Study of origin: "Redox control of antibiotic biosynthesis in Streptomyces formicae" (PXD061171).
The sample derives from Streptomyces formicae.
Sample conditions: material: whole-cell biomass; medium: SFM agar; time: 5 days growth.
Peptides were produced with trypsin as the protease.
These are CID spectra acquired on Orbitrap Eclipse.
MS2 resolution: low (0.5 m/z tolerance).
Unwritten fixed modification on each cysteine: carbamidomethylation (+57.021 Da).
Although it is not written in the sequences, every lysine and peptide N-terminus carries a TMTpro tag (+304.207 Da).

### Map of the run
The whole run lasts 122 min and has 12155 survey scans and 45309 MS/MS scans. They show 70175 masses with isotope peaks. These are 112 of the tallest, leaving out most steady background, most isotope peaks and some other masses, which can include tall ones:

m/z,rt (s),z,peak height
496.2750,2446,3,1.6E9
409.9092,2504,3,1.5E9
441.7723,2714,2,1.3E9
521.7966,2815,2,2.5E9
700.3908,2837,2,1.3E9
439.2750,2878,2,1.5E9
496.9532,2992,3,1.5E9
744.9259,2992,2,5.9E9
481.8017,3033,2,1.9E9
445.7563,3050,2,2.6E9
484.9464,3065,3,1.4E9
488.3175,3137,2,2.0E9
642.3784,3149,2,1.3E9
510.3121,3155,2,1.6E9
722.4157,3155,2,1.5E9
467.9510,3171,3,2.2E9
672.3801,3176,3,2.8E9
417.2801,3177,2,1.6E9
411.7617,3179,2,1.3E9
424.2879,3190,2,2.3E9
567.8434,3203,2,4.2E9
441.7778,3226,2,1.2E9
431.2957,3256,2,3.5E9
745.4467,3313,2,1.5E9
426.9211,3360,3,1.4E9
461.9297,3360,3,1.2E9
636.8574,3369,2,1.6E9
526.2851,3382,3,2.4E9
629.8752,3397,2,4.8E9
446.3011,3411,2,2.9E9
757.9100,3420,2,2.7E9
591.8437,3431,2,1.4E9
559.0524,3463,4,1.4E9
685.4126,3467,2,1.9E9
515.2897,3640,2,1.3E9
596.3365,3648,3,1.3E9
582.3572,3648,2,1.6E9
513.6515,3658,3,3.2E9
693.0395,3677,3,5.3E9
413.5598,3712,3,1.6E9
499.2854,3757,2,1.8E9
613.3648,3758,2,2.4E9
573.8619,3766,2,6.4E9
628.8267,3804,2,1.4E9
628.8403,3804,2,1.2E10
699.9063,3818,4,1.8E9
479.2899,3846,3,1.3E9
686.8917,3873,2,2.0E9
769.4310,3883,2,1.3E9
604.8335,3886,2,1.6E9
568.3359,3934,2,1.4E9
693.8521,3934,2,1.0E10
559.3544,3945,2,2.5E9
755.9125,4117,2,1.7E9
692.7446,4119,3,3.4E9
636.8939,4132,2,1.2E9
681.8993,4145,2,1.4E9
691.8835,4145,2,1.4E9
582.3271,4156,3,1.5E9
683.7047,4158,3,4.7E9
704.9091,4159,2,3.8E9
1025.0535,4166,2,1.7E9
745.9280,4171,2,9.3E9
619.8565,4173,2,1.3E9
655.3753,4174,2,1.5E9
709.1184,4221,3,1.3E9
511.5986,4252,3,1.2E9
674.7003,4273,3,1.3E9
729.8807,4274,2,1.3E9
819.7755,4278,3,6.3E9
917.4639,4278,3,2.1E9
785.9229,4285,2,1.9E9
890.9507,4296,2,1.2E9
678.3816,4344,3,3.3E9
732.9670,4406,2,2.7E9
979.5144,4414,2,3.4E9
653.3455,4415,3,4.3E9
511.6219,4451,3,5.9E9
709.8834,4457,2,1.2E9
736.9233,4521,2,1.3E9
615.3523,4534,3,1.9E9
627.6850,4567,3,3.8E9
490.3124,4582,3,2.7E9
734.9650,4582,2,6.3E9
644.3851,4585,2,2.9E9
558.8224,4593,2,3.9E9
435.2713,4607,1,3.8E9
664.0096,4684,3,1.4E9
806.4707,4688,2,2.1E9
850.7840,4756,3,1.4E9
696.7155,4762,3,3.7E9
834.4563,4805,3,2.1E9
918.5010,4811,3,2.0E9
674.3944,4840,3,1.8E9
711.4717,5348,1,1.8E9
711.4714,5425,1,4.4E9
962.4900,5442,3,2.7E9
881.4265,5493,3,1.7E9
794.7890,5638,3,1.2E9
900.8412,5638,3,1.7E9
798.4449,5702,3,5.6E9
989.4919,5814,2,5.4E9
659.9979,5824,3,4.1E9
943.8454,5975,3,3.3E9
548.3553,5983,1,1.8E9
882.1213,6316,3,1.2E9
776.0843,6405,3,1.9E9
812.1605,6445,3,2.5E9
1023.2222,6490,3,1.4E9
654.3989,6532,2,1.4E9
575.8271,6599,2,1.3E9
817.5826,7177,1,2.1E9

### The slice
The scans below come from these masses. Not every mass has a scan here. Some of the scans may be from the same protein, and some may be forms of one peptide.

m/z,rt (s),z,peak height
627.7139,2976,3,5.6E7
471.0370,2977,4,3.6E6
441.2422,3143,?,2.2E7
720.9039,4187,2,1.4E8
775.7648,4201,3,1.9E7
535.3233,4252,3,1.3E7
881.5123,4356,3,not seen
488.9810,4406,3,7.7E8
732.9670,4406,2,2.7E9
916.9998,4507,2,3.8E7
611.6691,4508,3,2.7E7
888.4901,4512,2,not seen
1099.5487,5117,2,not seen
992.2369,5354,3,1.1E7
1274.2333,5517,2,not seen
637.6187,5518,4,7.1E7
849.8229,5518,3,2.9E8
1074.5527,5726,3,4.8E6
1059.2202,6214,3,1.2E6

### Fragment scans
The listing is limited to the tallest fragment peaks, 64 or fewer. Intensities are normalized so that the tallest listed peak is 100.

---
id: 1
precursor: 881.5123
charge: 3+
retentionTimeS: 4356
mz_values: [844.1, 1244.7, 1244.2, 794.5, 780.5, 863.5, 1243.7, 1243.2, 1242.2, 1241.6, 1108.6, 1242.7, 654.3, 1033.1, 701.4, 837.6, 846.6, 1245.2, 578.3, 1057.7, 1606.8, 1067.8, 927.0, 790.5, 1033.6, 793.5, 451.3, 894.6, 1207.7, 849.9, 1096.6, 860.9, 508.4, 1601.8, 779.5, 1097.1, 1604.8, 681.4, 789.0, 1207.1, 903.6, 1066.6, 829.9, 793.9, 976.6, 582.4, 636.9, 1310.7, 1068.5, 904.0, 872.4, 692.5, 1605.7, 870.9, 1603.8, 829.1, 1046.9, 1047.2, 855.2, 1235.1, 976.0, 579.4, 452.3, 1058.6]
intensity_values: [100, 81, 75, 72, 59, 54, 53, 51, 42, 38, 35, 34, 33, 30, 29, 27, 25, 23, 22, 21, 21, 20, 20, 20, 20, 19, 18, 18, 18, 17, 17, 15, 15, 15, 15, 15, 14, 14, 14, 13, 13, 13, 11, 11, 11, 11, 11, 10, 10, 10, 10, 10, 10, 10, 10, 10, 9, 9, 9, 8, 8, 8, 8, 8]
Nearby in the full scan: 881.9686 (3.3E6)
Peak labels:
451.3 y1 +K
780.5 y4 +TEV
837.6 y5 +G
894.6 y6 +G
1057.7 y7 +Y
789.0 y9++ +SK
870.9 y10++ +Y
927.0 y11++ +L
976.6 y12++ +V
1033.1 y13++ +I
578.3 b3 +TGD
790.5 b5 +IV
1066.6 b7 +LY
793.5 b9++ +SK
904.0 b11++ +YG
1047.2 b14++ +GTE
1096.6 b15++ +V
579.4 b3 13C
1058.6 y7 13C
Possible sequences: {"TGDIVLYSKYGGTEVK": "99%"}

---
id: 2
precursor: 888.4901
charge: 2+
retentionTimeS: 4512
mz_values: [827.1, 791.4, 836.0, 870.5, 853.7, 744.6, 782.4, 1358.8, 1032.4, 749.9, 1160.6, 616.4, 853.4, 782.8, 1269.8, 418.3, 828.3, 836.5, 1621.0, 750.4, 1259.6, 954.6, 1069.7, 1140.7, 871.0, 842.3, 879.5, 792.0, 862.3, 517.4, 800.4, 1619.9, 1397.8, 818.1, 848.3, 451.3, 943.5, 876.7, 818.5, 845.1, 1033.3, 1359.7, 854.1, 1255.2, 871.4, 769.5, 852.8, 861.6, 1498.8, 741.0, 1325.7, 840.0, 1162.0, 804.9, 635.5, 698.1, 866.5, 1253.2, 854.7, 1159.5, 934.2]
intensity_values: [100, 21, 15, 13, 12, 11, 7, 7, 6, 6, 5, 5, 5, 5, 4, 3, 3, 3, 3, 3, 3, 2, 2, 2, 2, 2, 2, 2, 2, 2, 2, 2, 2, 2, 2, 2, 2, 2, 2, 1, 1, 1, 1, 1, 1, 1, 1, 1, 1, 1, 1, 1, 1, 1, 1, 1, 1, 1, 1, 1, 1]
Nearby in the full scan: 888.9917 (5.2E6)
Peak labels:
1032.4 y10
1160.6 y11 +Q
1259.6 y12 +V
1358.8 y13 +V
418.3 b1 +I
616.4 b3 +VV
744.6 b4 +Q
954.6 b6 +PL
1069.7 b7 +D
1140.7 b8 +A
1269.8 b9 +E
1397.8 b10 +Q
1498.8 b11 +T
879.5 prec-H2O++
1033.3 y10 13C
1359.7 y13 13C
Possible sequences: {"IVVQPLDAEQTTAS": "90%"}

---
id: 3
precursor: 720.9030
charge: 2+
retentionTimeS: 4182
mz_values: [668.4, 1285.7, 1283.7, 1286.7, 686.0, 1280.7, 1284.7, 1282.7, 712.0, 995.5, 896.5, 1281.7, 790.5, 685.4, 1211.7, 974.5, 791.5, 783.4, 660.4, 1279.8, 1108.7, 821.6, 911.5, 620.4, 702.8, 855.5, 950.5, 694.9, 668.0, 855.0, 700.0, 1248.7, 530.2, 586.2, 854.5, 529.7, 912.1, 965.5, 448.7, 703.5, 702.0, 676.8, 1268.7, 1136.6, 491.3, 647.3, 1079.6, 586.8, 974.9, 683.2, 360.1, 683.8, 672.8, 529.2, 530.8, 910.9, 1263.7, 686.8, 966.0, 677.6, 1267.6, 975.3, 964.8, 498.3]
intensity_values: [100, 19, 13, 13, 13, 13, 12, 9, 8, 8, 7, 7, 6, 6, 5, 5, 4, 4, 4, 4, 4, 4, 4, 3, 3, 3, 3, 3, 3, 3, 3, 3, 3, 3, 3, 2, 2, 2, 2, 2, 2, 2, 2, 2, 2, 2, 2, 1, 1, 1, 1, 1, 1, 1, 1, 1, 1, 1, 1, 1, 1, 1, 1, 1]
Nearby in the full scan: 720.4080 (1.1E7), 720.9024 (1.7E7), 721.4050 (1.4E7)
Peak labels:
821.6 y7
950.5 y8 +E
620.4 b3 +GEE
783.4 b4 +Y
896.5 b5 +L
995.5 b6 +V
1108.7 b7 +L
1248.7 b9-H2O
712.0 prec-H2O++
Possible sequences: {"GEEYLVLSAR": "90%"}

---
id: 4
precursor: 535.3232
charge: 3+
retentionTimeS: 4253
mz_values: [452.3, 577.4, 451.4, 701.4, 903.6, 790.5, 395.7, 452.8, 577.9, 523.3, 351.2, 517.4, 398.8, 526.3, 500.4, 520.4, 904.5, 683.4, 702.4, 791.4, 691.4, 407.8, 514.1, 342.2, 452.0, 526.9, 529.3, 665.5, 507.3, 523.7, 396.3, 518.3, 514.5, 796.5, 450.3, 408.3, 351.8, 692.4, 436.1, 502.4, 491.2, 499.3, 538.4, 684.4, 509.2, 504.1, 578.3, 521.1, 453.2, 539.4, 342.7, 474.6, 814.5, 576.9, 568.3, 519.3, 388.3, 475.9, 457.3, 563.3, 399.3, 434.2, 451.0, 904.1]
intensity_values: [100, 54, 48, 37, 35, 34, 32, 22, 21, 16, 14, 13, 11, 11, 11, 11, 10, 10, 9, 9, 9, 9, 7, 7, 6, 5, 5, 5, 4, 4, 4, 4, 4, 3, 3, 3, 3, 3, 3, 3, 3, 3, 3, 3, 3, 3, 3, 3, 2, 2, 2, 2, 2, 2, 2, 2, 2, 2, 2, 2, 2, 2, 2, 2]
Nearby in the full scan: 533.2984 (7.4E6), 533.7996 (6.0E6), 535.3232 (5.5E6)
Compared with scan 1, this peptide measures about 1038.57 Da lighter. Shared peaks include scan 1's b5 and y1. Shifted by that mass, divided by the ion's charge: scan 1's b15++ to 577.4 (b8++ here), y10++ to 351.2 (y3++ here), y11++ to 407.8 (y4++ here), y12++ to 457.3 (y5++ here).
Peak labels:
451.4 y1 +K
538.4 y2 +S
701.4 y3 +Y
351.2 y3++
814.5 y4 +L
407.8 y4++
457.3 y5++ +V
691.4 b4
790.5 b5 +V
395.7 b5++
903.6 b6 +L
452.3 b6++
577.4 b8++ +YS
520.4 y2-H2O
683.4 y3-H2O
398.8 y4-H2O++
692.4 b4 13C
702.4 y3 13C
791.4 b5 13C
Possible sequences: {"TGDIVLYSK": "99%"}

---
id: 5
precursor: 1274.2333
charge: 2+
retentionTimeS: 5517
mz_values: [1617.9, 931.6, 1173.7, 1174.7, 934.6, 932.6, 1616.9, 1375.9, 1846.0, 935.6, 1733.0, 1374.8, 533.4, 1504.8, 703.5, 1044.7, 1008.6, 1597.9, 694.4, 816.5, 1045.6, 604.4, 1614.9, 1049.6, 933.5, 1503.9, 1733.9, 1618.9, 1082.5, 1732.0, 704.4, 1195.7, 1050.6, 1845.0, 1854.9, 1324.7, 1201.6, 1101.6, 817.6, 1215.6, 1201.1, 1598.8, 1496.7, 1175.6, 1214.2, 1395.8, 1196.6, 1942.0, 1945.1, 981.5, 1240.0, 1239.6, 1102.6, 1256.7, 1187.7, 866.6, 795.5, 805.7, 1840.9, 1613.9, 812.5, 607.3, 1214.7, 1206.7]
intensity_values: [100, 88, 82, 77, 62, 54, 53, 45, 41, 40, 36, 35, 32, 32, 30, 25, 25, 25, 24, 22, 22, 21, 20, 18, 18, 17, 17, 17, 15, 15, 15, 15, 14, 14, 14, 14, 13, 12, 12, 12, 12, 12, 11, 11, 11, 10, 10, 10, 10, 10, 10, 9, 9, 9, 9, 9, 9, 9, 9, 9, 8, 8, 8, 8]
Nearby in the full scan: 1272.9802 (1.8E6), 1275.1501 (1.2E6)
Peak labels:
607.3 y2 +KR
805.7 y4 +VV
934.6 y5 +E
1049.6 y6 +D
1374.8 y9 +VPE
1503.9 y10 +E
1616.9 y11 +L
1732.0 y12 +D
866.6 y12++
1845.0 y13 +L
533.4 b2 +LD
604.4 b3 +A
703.5 b4 +V
816.5 b5 +L
931.6 b6 +D
1044.7 b7 +L
1173.7 b8 +E
1613.9 b12
704.4 b4 13C
817.6 b5 13C
932.6 b6 13C
935.6 y5 13C
1050.6 y6 13C
1174.7 b8 13C
Possible sequences: {"LDAVLDLEVPEDEVVKR": "99%"}

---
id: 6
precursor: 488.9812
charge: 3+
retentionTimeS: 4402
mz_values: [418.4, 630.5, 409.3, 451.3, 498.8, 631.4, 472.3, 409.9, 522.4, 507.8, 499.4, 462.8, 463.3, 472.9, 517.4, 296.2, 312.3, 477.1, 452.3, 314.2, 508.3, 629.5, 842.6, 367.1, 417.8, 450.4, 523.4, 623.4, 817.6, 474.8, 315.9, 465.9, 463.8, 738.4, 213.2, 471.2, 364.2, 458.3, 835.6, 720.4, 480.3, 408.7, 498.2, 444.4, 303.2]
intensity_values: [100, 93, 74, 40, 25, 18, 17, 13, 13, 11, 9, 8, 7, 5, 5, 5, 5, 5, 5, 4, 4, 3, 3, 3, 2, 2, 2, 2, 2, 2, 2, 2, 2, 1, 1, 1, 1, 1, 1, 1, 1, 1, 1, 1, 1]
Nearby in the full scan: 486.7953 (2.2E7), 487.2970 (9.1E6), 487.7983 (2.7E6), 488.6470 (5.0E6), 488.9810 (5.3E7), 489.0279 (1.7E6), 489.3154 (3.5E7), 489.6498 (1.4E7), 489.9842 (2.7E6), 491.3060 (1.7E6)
Peak labels:
451.3 y1 +K
522.4 y2 +A
623.4 y3 +T
312.3 y3++
738.4 y4 +D
835.6 y5 +P
517.4 b2 +LV
630.5 b3 +I
842.6 b5 +PD
472.3 b6++ +T
507.8 b7++ +A
409.3 y5-H2O++
499.4 b2-H2O
463.3 b6-H2O++
498.8 b7-H2O++
418.4 b1 or y5++
452.3 y1 13C
523.4 y2 13C
631.4 b3 13C
Possible sequences: {"LVIPDTAK": "99%"}

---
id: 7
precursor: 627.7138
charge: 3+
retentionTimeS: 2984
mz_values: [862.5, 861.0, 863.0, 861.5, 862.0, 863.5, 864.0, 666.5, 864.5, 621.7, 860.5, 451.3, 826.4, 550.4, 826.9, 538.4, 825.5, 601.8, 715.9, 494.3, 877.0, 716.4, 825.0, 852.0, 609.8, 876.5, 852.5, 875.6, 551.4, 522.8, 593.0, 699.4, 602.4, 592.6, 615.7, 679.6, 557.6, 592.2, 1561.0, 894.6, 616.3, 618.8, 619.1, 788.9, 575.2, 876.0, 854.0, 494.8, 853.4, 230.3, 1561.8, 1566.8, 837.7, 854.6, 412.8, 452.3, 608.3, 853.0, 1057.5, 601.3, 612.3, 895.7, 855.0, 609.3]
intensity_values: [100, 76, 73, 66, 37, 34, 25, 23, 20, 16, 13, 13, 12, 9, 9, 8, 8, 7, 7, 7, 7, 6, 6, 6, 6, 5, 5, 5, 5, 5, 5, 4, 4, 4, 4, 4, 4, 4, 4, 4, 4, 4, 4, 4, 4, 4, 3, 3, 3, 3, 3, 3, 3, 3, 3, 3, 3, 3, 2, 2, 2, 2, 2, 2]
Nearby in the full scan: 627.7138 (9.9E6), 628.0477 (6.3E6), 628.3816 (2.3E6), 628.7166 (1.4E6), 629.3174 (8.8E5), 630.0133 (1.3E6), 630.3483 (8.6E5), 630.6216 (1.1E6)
Against scan 1, this peptide measures about 761.40 Da lighter. The peaks in common include scan 1's y1, y5, y6 and y7. Moved by the same mass, divided by the ion's charge: scan 1's b9++ to 412.8 (b2++ here), b11++ to 522.8 (b4++ here), b14++ to 666.5 (b7++ here), b15++ to 715.9 (b8++ here).
Peak labels:
451.3 y1 +K
550.4 y2 +V
679.6 y3 +E
837.7 y5 +GT
894.6 y6 +G
1057.5 y7 +Y
412.8 b2++ +SK
494.3 b3++ +Y
522.8 b4++ +G
666.5 b7++ +GTE
715.9 b8++ +V
621.7 prec-H2O+++
452.3 y1 13C
895.7 y6 13C
Possible sequences: {"SKYGGTEVK": "90%"}

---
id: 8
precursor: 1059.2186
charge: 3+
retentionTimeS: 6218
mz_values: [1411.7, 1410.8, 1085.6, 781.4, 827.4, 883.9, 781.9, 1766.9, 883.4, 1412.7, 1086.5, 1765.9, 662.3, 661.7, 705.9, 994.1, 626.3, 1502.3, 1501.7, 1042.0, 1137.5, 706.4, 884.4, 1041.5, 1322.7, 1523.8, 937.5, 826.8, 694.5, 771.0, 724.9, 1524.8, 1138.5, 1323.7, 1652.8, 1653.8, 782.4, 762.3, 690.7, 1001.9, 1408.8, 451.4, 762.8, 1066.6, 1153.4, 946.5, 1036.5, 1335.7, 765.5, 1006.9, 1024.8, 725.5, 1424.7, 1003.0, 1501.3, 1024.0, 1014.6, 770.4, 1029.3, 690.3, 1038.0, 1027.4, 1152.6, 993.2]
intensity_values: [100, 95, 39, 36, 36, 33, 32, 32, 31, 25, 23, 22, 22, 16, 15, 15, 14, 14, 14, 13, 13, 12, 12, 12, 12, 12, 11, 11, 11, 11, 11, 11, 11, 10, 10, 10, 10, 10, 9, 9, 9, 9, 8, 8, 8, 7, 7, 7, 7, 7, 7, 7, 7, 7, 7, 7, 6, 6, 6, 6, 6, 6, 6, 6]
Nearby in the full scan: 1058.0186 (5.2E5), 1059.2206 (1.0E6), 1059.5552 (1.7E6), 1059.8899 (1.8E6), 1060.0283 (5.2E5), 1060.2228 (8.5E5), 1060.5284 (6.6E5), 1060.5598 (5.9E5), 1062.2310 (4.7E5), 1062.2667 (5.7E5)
Peak labels:
1085.6 y9
1410.8 y12 +PDL
705.9 y12++
1523.8 y13 +L
762.3 y13++
937.5 b6
1066.6 b7 +E
1137.5 b8 +A
1322.7 b11 +GGA
770.4 b13++ +GC
1652.8 b14 +I
827.4 b14++
1765.9 b15 +L
883.9 b15++
1501.7 b26++
725.5 a4
1086.5 y9 13C
1138.5 b8 13C
1323.7 b11 13C
1411.7 y12 13C
1524.8 y13 13C
1653.8 b14 13C
Possible sequences: {"FTAELAEAGGAGCILPDLPVQESALWR": "90%"}

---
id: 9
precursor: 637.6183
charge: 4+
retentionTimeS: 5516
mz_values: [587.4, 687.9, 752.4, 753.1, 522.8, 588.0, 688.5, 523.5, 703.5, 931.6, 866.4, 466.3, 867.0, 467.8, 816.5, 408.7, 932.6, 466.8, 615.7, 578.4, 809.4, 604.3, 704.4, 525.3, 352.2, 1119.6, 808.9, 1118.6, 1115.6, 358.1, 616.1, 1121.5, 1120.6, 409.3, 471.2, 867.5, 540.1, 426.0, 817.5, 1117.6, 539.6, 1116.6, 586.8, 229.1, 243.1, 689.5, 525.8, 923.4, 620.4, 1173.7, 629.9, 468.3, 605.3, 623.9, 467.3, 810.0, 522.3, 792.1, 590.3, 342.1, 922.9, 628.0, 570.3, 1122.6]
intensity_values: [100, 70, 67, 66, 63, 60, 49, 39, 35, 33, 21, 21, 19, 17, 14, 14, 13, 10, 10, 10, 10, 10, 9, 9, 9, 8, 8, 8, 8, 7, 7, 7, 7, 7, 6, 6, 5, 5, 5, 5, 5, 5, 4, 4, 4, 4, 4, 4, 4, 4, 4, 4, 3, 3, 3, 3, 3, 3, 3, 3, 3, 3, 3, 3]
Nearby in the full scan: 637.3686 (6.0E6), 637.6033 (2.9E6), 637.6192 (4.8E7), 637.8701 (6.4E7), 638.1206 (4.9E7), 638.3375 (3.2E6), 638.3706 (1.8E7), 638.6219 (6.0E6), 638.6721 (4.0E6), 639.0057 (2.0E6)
The same neutral mass as scan 5, at another charge and at about the same time. Shared peaks include scan 5's b3, b4, b5, b6, b8 and y12++.
Peak labels:
467.8 y5++
525.3 y6++ +D
687.9 y9++ +VPE
752.4 y10++ +E
809.4 y11++ +L
866.4 y12++ +D
615.7 y13+++ +L
604.3 b3 +LDA
703.5 b4 +V
352.2 b4++
816.5 b5 +L
408.7 b5++
931.6 b6 +D
466.3 b6++
522.8 b7++ +L
1173.7 b8 +E
587.4 b8++
628.0 b9-H2O++
578.4 b8-H2O++ or y12+++
605.3 b3 13C
704.4 b4 13C
817.5 b5 13C
932.6 b6 13C
Possible sequences: {"LDAVLDLEVPEDEVVKR": "99%"}

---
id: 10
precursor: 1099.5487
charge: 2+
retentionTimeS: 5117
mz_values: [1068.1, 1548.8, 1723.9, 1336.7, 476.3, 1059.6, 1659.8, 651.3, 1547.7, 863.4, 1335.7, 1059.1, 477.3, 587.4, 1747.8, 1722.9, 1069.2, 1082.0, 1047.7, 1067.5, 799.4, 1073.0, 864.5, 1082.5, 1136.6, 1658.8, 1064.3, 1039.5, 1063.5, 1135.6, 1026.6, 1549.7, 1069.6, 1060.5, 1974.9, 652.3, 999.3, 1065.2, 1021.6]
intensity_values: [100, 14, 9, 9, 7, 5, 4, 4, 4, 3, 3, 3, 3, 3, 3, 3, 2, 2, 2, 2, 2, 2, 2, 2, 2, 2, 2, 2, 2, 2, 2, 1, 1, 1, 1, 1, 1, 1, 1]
Peak labels:
476.3 y4
1335.7 y12
1547.7 y14 +PD
651.3 b3 +M[Oxidation]AQ
863.4 b5 +PD
1063.5 b7 +AE
1722.9 b13
799.4 y7-H2O
1658.8 y15-NH3
477.3 y4 13C
652.3 b3 13C
864.5 b5 13C
Possible sequences: {"M[Oxidation]AQPDAENGFLLDGFPR": "90%"}

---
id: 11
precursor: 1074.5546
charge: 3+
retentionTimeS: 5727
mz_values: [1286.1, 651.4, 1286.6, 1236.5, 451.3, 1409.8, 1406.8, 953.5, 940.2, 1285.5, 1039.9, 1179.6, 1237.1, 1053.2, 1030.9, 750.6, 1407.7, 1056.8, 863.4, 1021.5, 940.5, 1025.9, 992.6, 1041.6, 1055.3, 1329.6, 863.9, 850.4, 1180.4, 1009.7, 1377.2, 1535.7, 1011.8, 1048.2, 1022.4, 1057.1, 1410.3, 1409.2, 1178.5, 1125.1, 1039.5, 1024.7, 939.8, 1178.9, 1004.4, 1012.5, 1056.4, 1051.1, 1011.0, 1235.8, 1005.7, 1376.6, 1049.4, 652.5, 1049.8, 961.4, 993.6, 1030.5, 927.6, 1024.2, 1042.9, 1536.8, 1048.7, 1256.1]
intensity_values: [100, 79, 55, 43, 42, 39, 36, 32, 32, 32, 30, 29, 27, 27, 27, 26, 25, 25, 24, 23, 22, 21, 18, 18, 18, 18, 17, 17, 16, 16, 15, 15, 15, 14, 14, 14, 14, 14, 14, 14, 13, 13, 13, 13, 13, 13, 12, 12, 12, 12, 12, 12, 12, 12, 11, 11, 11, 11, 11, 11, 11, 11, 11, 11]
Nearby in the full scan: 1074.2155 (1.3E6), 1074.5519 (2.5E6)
Peak labels:
451.3 y1 +K
651.4 y3 +SL
750.6 y4 +V
992.6 y6 +EL
1049.8 y7 +G
1178.5 b8
1406.8 b10 +EV
1535.7 b11 +E
850.4 b12++ +Y
1286.1 b20++
863.4 b5 or y5
1179.6 y18++ or b18++
1236.5 y19++ or b19++
1376.6 y10-H2O or b22-H2O++
652.5 y3 13C
993.6 y6 13C
1407.7 b10 13C
1536.8 b11 13C
Possible sequences: {"CLTAISDIEVEYQDDDGELVSLK selected as M+1": "90%"}

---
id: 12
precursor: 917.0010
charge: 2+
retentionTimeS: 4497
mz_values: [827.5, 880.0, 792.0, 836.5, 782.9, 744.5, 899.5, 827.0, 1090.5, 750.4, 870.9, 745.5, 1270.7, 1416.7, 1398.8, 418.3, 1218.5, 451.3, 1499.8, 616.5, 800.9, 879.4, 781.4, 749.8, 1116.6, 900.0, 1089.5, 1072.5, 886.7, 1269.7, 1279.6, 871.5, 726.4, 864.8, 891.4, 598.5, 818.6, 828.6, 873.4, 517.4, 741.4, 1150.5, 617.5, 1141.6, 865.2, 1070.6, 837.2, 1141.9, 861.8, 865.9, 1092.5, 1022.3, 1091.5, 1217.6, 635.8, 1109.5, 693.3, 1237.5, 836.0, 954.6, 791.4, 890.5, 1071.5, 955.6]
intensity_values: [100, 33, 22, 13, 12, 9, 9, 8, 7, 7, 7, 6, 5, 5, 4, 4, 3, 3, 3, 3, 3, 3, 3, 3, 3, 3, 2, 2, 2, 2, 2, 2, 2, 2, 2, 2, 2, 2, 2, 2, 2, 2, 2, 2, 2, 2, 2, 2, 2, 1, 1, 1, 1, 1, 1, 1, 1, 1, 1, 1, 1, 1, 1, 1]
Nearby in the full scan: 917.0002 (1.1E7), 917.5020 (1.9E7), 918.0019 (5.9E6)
Relative to scan 2, this peptide measures about 57.02 Da heavier. Shared peaks include scan 2's b3, b4 and b9. Shifted by that mass: scan 2's y10 to 1089.5 (y11 here).
Peak labels:
879.4 y9
1089.5 y11 +PL
616.5 b3 +IVV
744.5 b4 +Q
1269.7 b9
1072.5 y11-NH3
1398.8 y14-NH3
598.5 b3-H2O
726.4 b4-H2O
Possible sequences: {"IVVQPLDAEQTTASG": "90%"}

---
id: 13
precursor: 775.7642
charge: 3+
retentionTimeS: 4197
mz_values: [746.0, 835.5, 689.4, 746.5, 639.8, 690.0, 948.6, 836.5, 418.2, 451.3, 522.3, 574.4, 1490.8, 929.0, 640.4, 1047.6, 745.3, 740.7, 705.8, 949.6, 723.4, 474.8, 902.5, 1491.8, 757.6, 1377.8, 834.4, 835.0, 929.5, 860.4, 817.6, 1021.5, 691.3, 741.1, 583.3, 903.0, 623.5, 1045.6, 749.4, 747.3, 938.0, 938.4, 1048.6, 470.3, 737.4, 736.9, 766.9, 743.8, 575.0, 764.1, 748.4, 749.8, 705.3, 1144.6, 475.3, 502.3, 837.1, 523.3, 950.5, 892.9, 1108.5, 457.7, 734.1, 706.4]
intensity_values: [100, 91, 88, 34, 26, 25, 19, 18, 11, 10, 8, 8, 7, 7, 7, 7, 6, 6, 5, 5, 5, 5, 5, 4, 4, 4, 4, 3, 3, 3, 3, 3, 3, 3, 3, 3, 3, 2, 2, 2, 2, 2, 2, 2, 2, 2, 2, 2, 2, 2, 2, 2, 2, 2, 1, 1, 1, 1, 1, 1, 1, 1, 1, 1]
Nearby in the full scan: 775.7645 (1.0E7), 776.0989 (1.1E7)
Compared with scan 6, the neutral mass is about 860.35 Da heavier. Recurring here: that scan's y1, y2, y3 and y5. Moved by the same mass, divided by the ion's charge: that scan's b2 to 1377.8 (b11 here), b3 to 1490.8 (b12 here), b6++ to 902.5 (b15++ here), b7++ to 938.0 (b16++ here).
Peak labels:
451.3 y1 +K
522.3 y2 +A
623.5 y3 +T
835.5 y5 +PD
418.2 y5++
948.6 y6 +I
474.8 y6++
1047.6 y7 +V
1021.5 b7
1108.5 b8 +S
583.3 b9++ +G
639.8 b10++ +L
1377.8 b11 +V
689.4 b11++
1490.8 b12 +I
746.0 b12++
902.5 b15++ +PDT
938.0 b16++ +A
817.6 y5-H2O
574.4 b9-H2O++
929.0 b16-H2O++
523.3 y2 13C
836.5 y5 13C
949.6 y6 13C
1048.6 y7 13C
1491.8 b12 13C
Possible sequences: {"DAEQTTASGLVIPDTAK": "99%"}

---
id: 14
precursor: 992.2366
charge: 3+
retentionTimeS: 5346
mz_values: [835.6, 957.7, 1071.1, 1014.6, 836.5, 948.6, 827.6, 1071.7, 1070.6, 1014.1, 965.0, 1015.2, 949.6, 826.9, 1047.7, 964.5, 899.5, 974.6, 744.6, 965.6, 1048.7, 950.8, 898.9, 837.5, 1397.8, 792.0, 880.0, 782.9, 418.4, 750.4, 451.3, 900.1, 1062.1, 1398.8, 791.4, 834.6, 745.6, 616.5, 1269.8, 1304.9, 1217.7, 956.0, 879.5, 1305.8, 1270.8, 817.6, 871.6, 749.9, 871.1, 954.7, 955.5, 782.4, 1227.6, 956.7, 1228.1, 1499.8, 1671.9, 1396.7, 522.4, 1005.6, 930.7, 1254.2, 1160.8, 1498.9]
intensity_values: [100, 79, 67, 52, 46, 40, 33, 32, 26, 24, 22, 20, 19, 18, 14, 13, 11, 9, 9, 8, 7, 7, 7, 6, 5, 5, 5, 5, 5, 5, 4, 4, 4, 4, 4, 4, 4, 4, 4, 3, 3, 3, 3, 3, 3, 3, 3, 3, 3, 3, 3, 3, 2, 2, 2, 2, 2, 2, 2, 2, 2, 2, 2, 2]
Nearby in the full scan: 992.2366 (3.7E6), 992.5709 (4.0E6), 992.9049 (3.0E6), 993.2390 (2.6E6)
Relative to scan 13, this peptide measures about 649.42 Da heavier. The peaks in common include that scan's y1, y2, y5, y6 and y7. Shifted by that mass, divided by the ion's charge: that scan's b11++ to 1014.1 (b17++ here), b12++ to 1070.6 (b18++ here).
Peak labels:
451.3 y1 +K
522.4 y2 +A
835.6 y5 +PDT
948.6 y6 +I
1047.7 y7 +V
1160.8 y8 +L
1217.7 y9 +G
1304.9 y10 +S
418.4 b1 +I
616.5 b3 +VV
744.6 b4 +Q
954.7 b6 +PL
1269.8 b9 +DAE
1397.8 b10 +Q
1498.9 b11 +T
749.9 b11++
879.5 b14++ +TAS
965.0 b16++ +GL
1014.1 b17++ +V
1070.6 b18++ +I
817.6 y5-H2O
826.9 b13-H2O++
899.5 b15-H2O++ or b15-NH3++
745.6 b4 13C
836.5 y5 13C
949.6 y6 13C
1048.7 y7 13C
1270.8 b9 13C
1305.8 y10 13C
1398.8 b10 13C
1499.8 b11 13C
Possible sequences: {"IVVQPLDAEQTTASGLVIPDTAK": "99%"}

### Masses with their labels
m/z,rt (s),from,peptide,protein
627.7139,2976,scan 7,SKYGGTEVK,groES
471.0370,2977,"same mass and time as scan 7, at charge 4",SKYGGTEVK,groES
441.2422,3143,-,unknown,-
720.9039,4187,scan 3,GEEYLVLSAR,groES
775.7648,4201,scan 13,DAEQTTASGLVIPDTAK,groES
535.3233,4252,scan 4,TGDIVLYSK,groES
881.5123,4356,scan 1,TGDIVLYSKYGGTEVK,groES
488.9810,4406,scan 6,LVIPDTAK,groES
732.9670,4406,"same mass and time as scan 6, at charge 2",LVIPDTAK,groES
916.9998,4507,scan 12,IVVQPLDAEQTTASG,groES
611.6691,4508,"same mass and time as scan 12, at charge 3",IVVQPLDAEQTTASG,groES
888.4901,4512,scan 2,IVVQPLDAEQTTAS,groES
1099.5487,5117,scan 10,M[Oxidation]AQPDAENGFLLDGFPR,adk
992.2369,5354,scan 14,IVVQPLDAEQTTASGLVIPDTAK,groES
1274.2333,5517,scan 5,LDAVLDLEVPEDEVVKR,adk
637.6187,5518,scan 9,LDAVLDLEVPEDEVVKR,adk
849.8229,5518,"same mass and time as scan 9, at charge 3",LDAVLDLEVPEDEVVKR,adk
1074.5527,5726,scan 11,CLTAISDIEVEYQDDDGELVSLK selected as M+1,valS
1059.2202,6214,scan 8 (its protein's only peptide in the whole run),FTAELAEAGGAGCILPDLPVQESALWR,trpA (rests on one peptide)

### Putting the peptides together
- Scans 1, 2, 3, 4, 6, 7, 12, 13 and 14: 9 peptides of Co-chaperonin GroES (groES, A0A291QE72). These scans cover residues 17-39, 67-82 and 85-94 of its 102 residues.
- Scans 5, 9 and 10: 2 peptides of Adenylate kinase (adk, A0A291QEC6). These scans cover residues 72-88 and 107-123 of its 217 residues.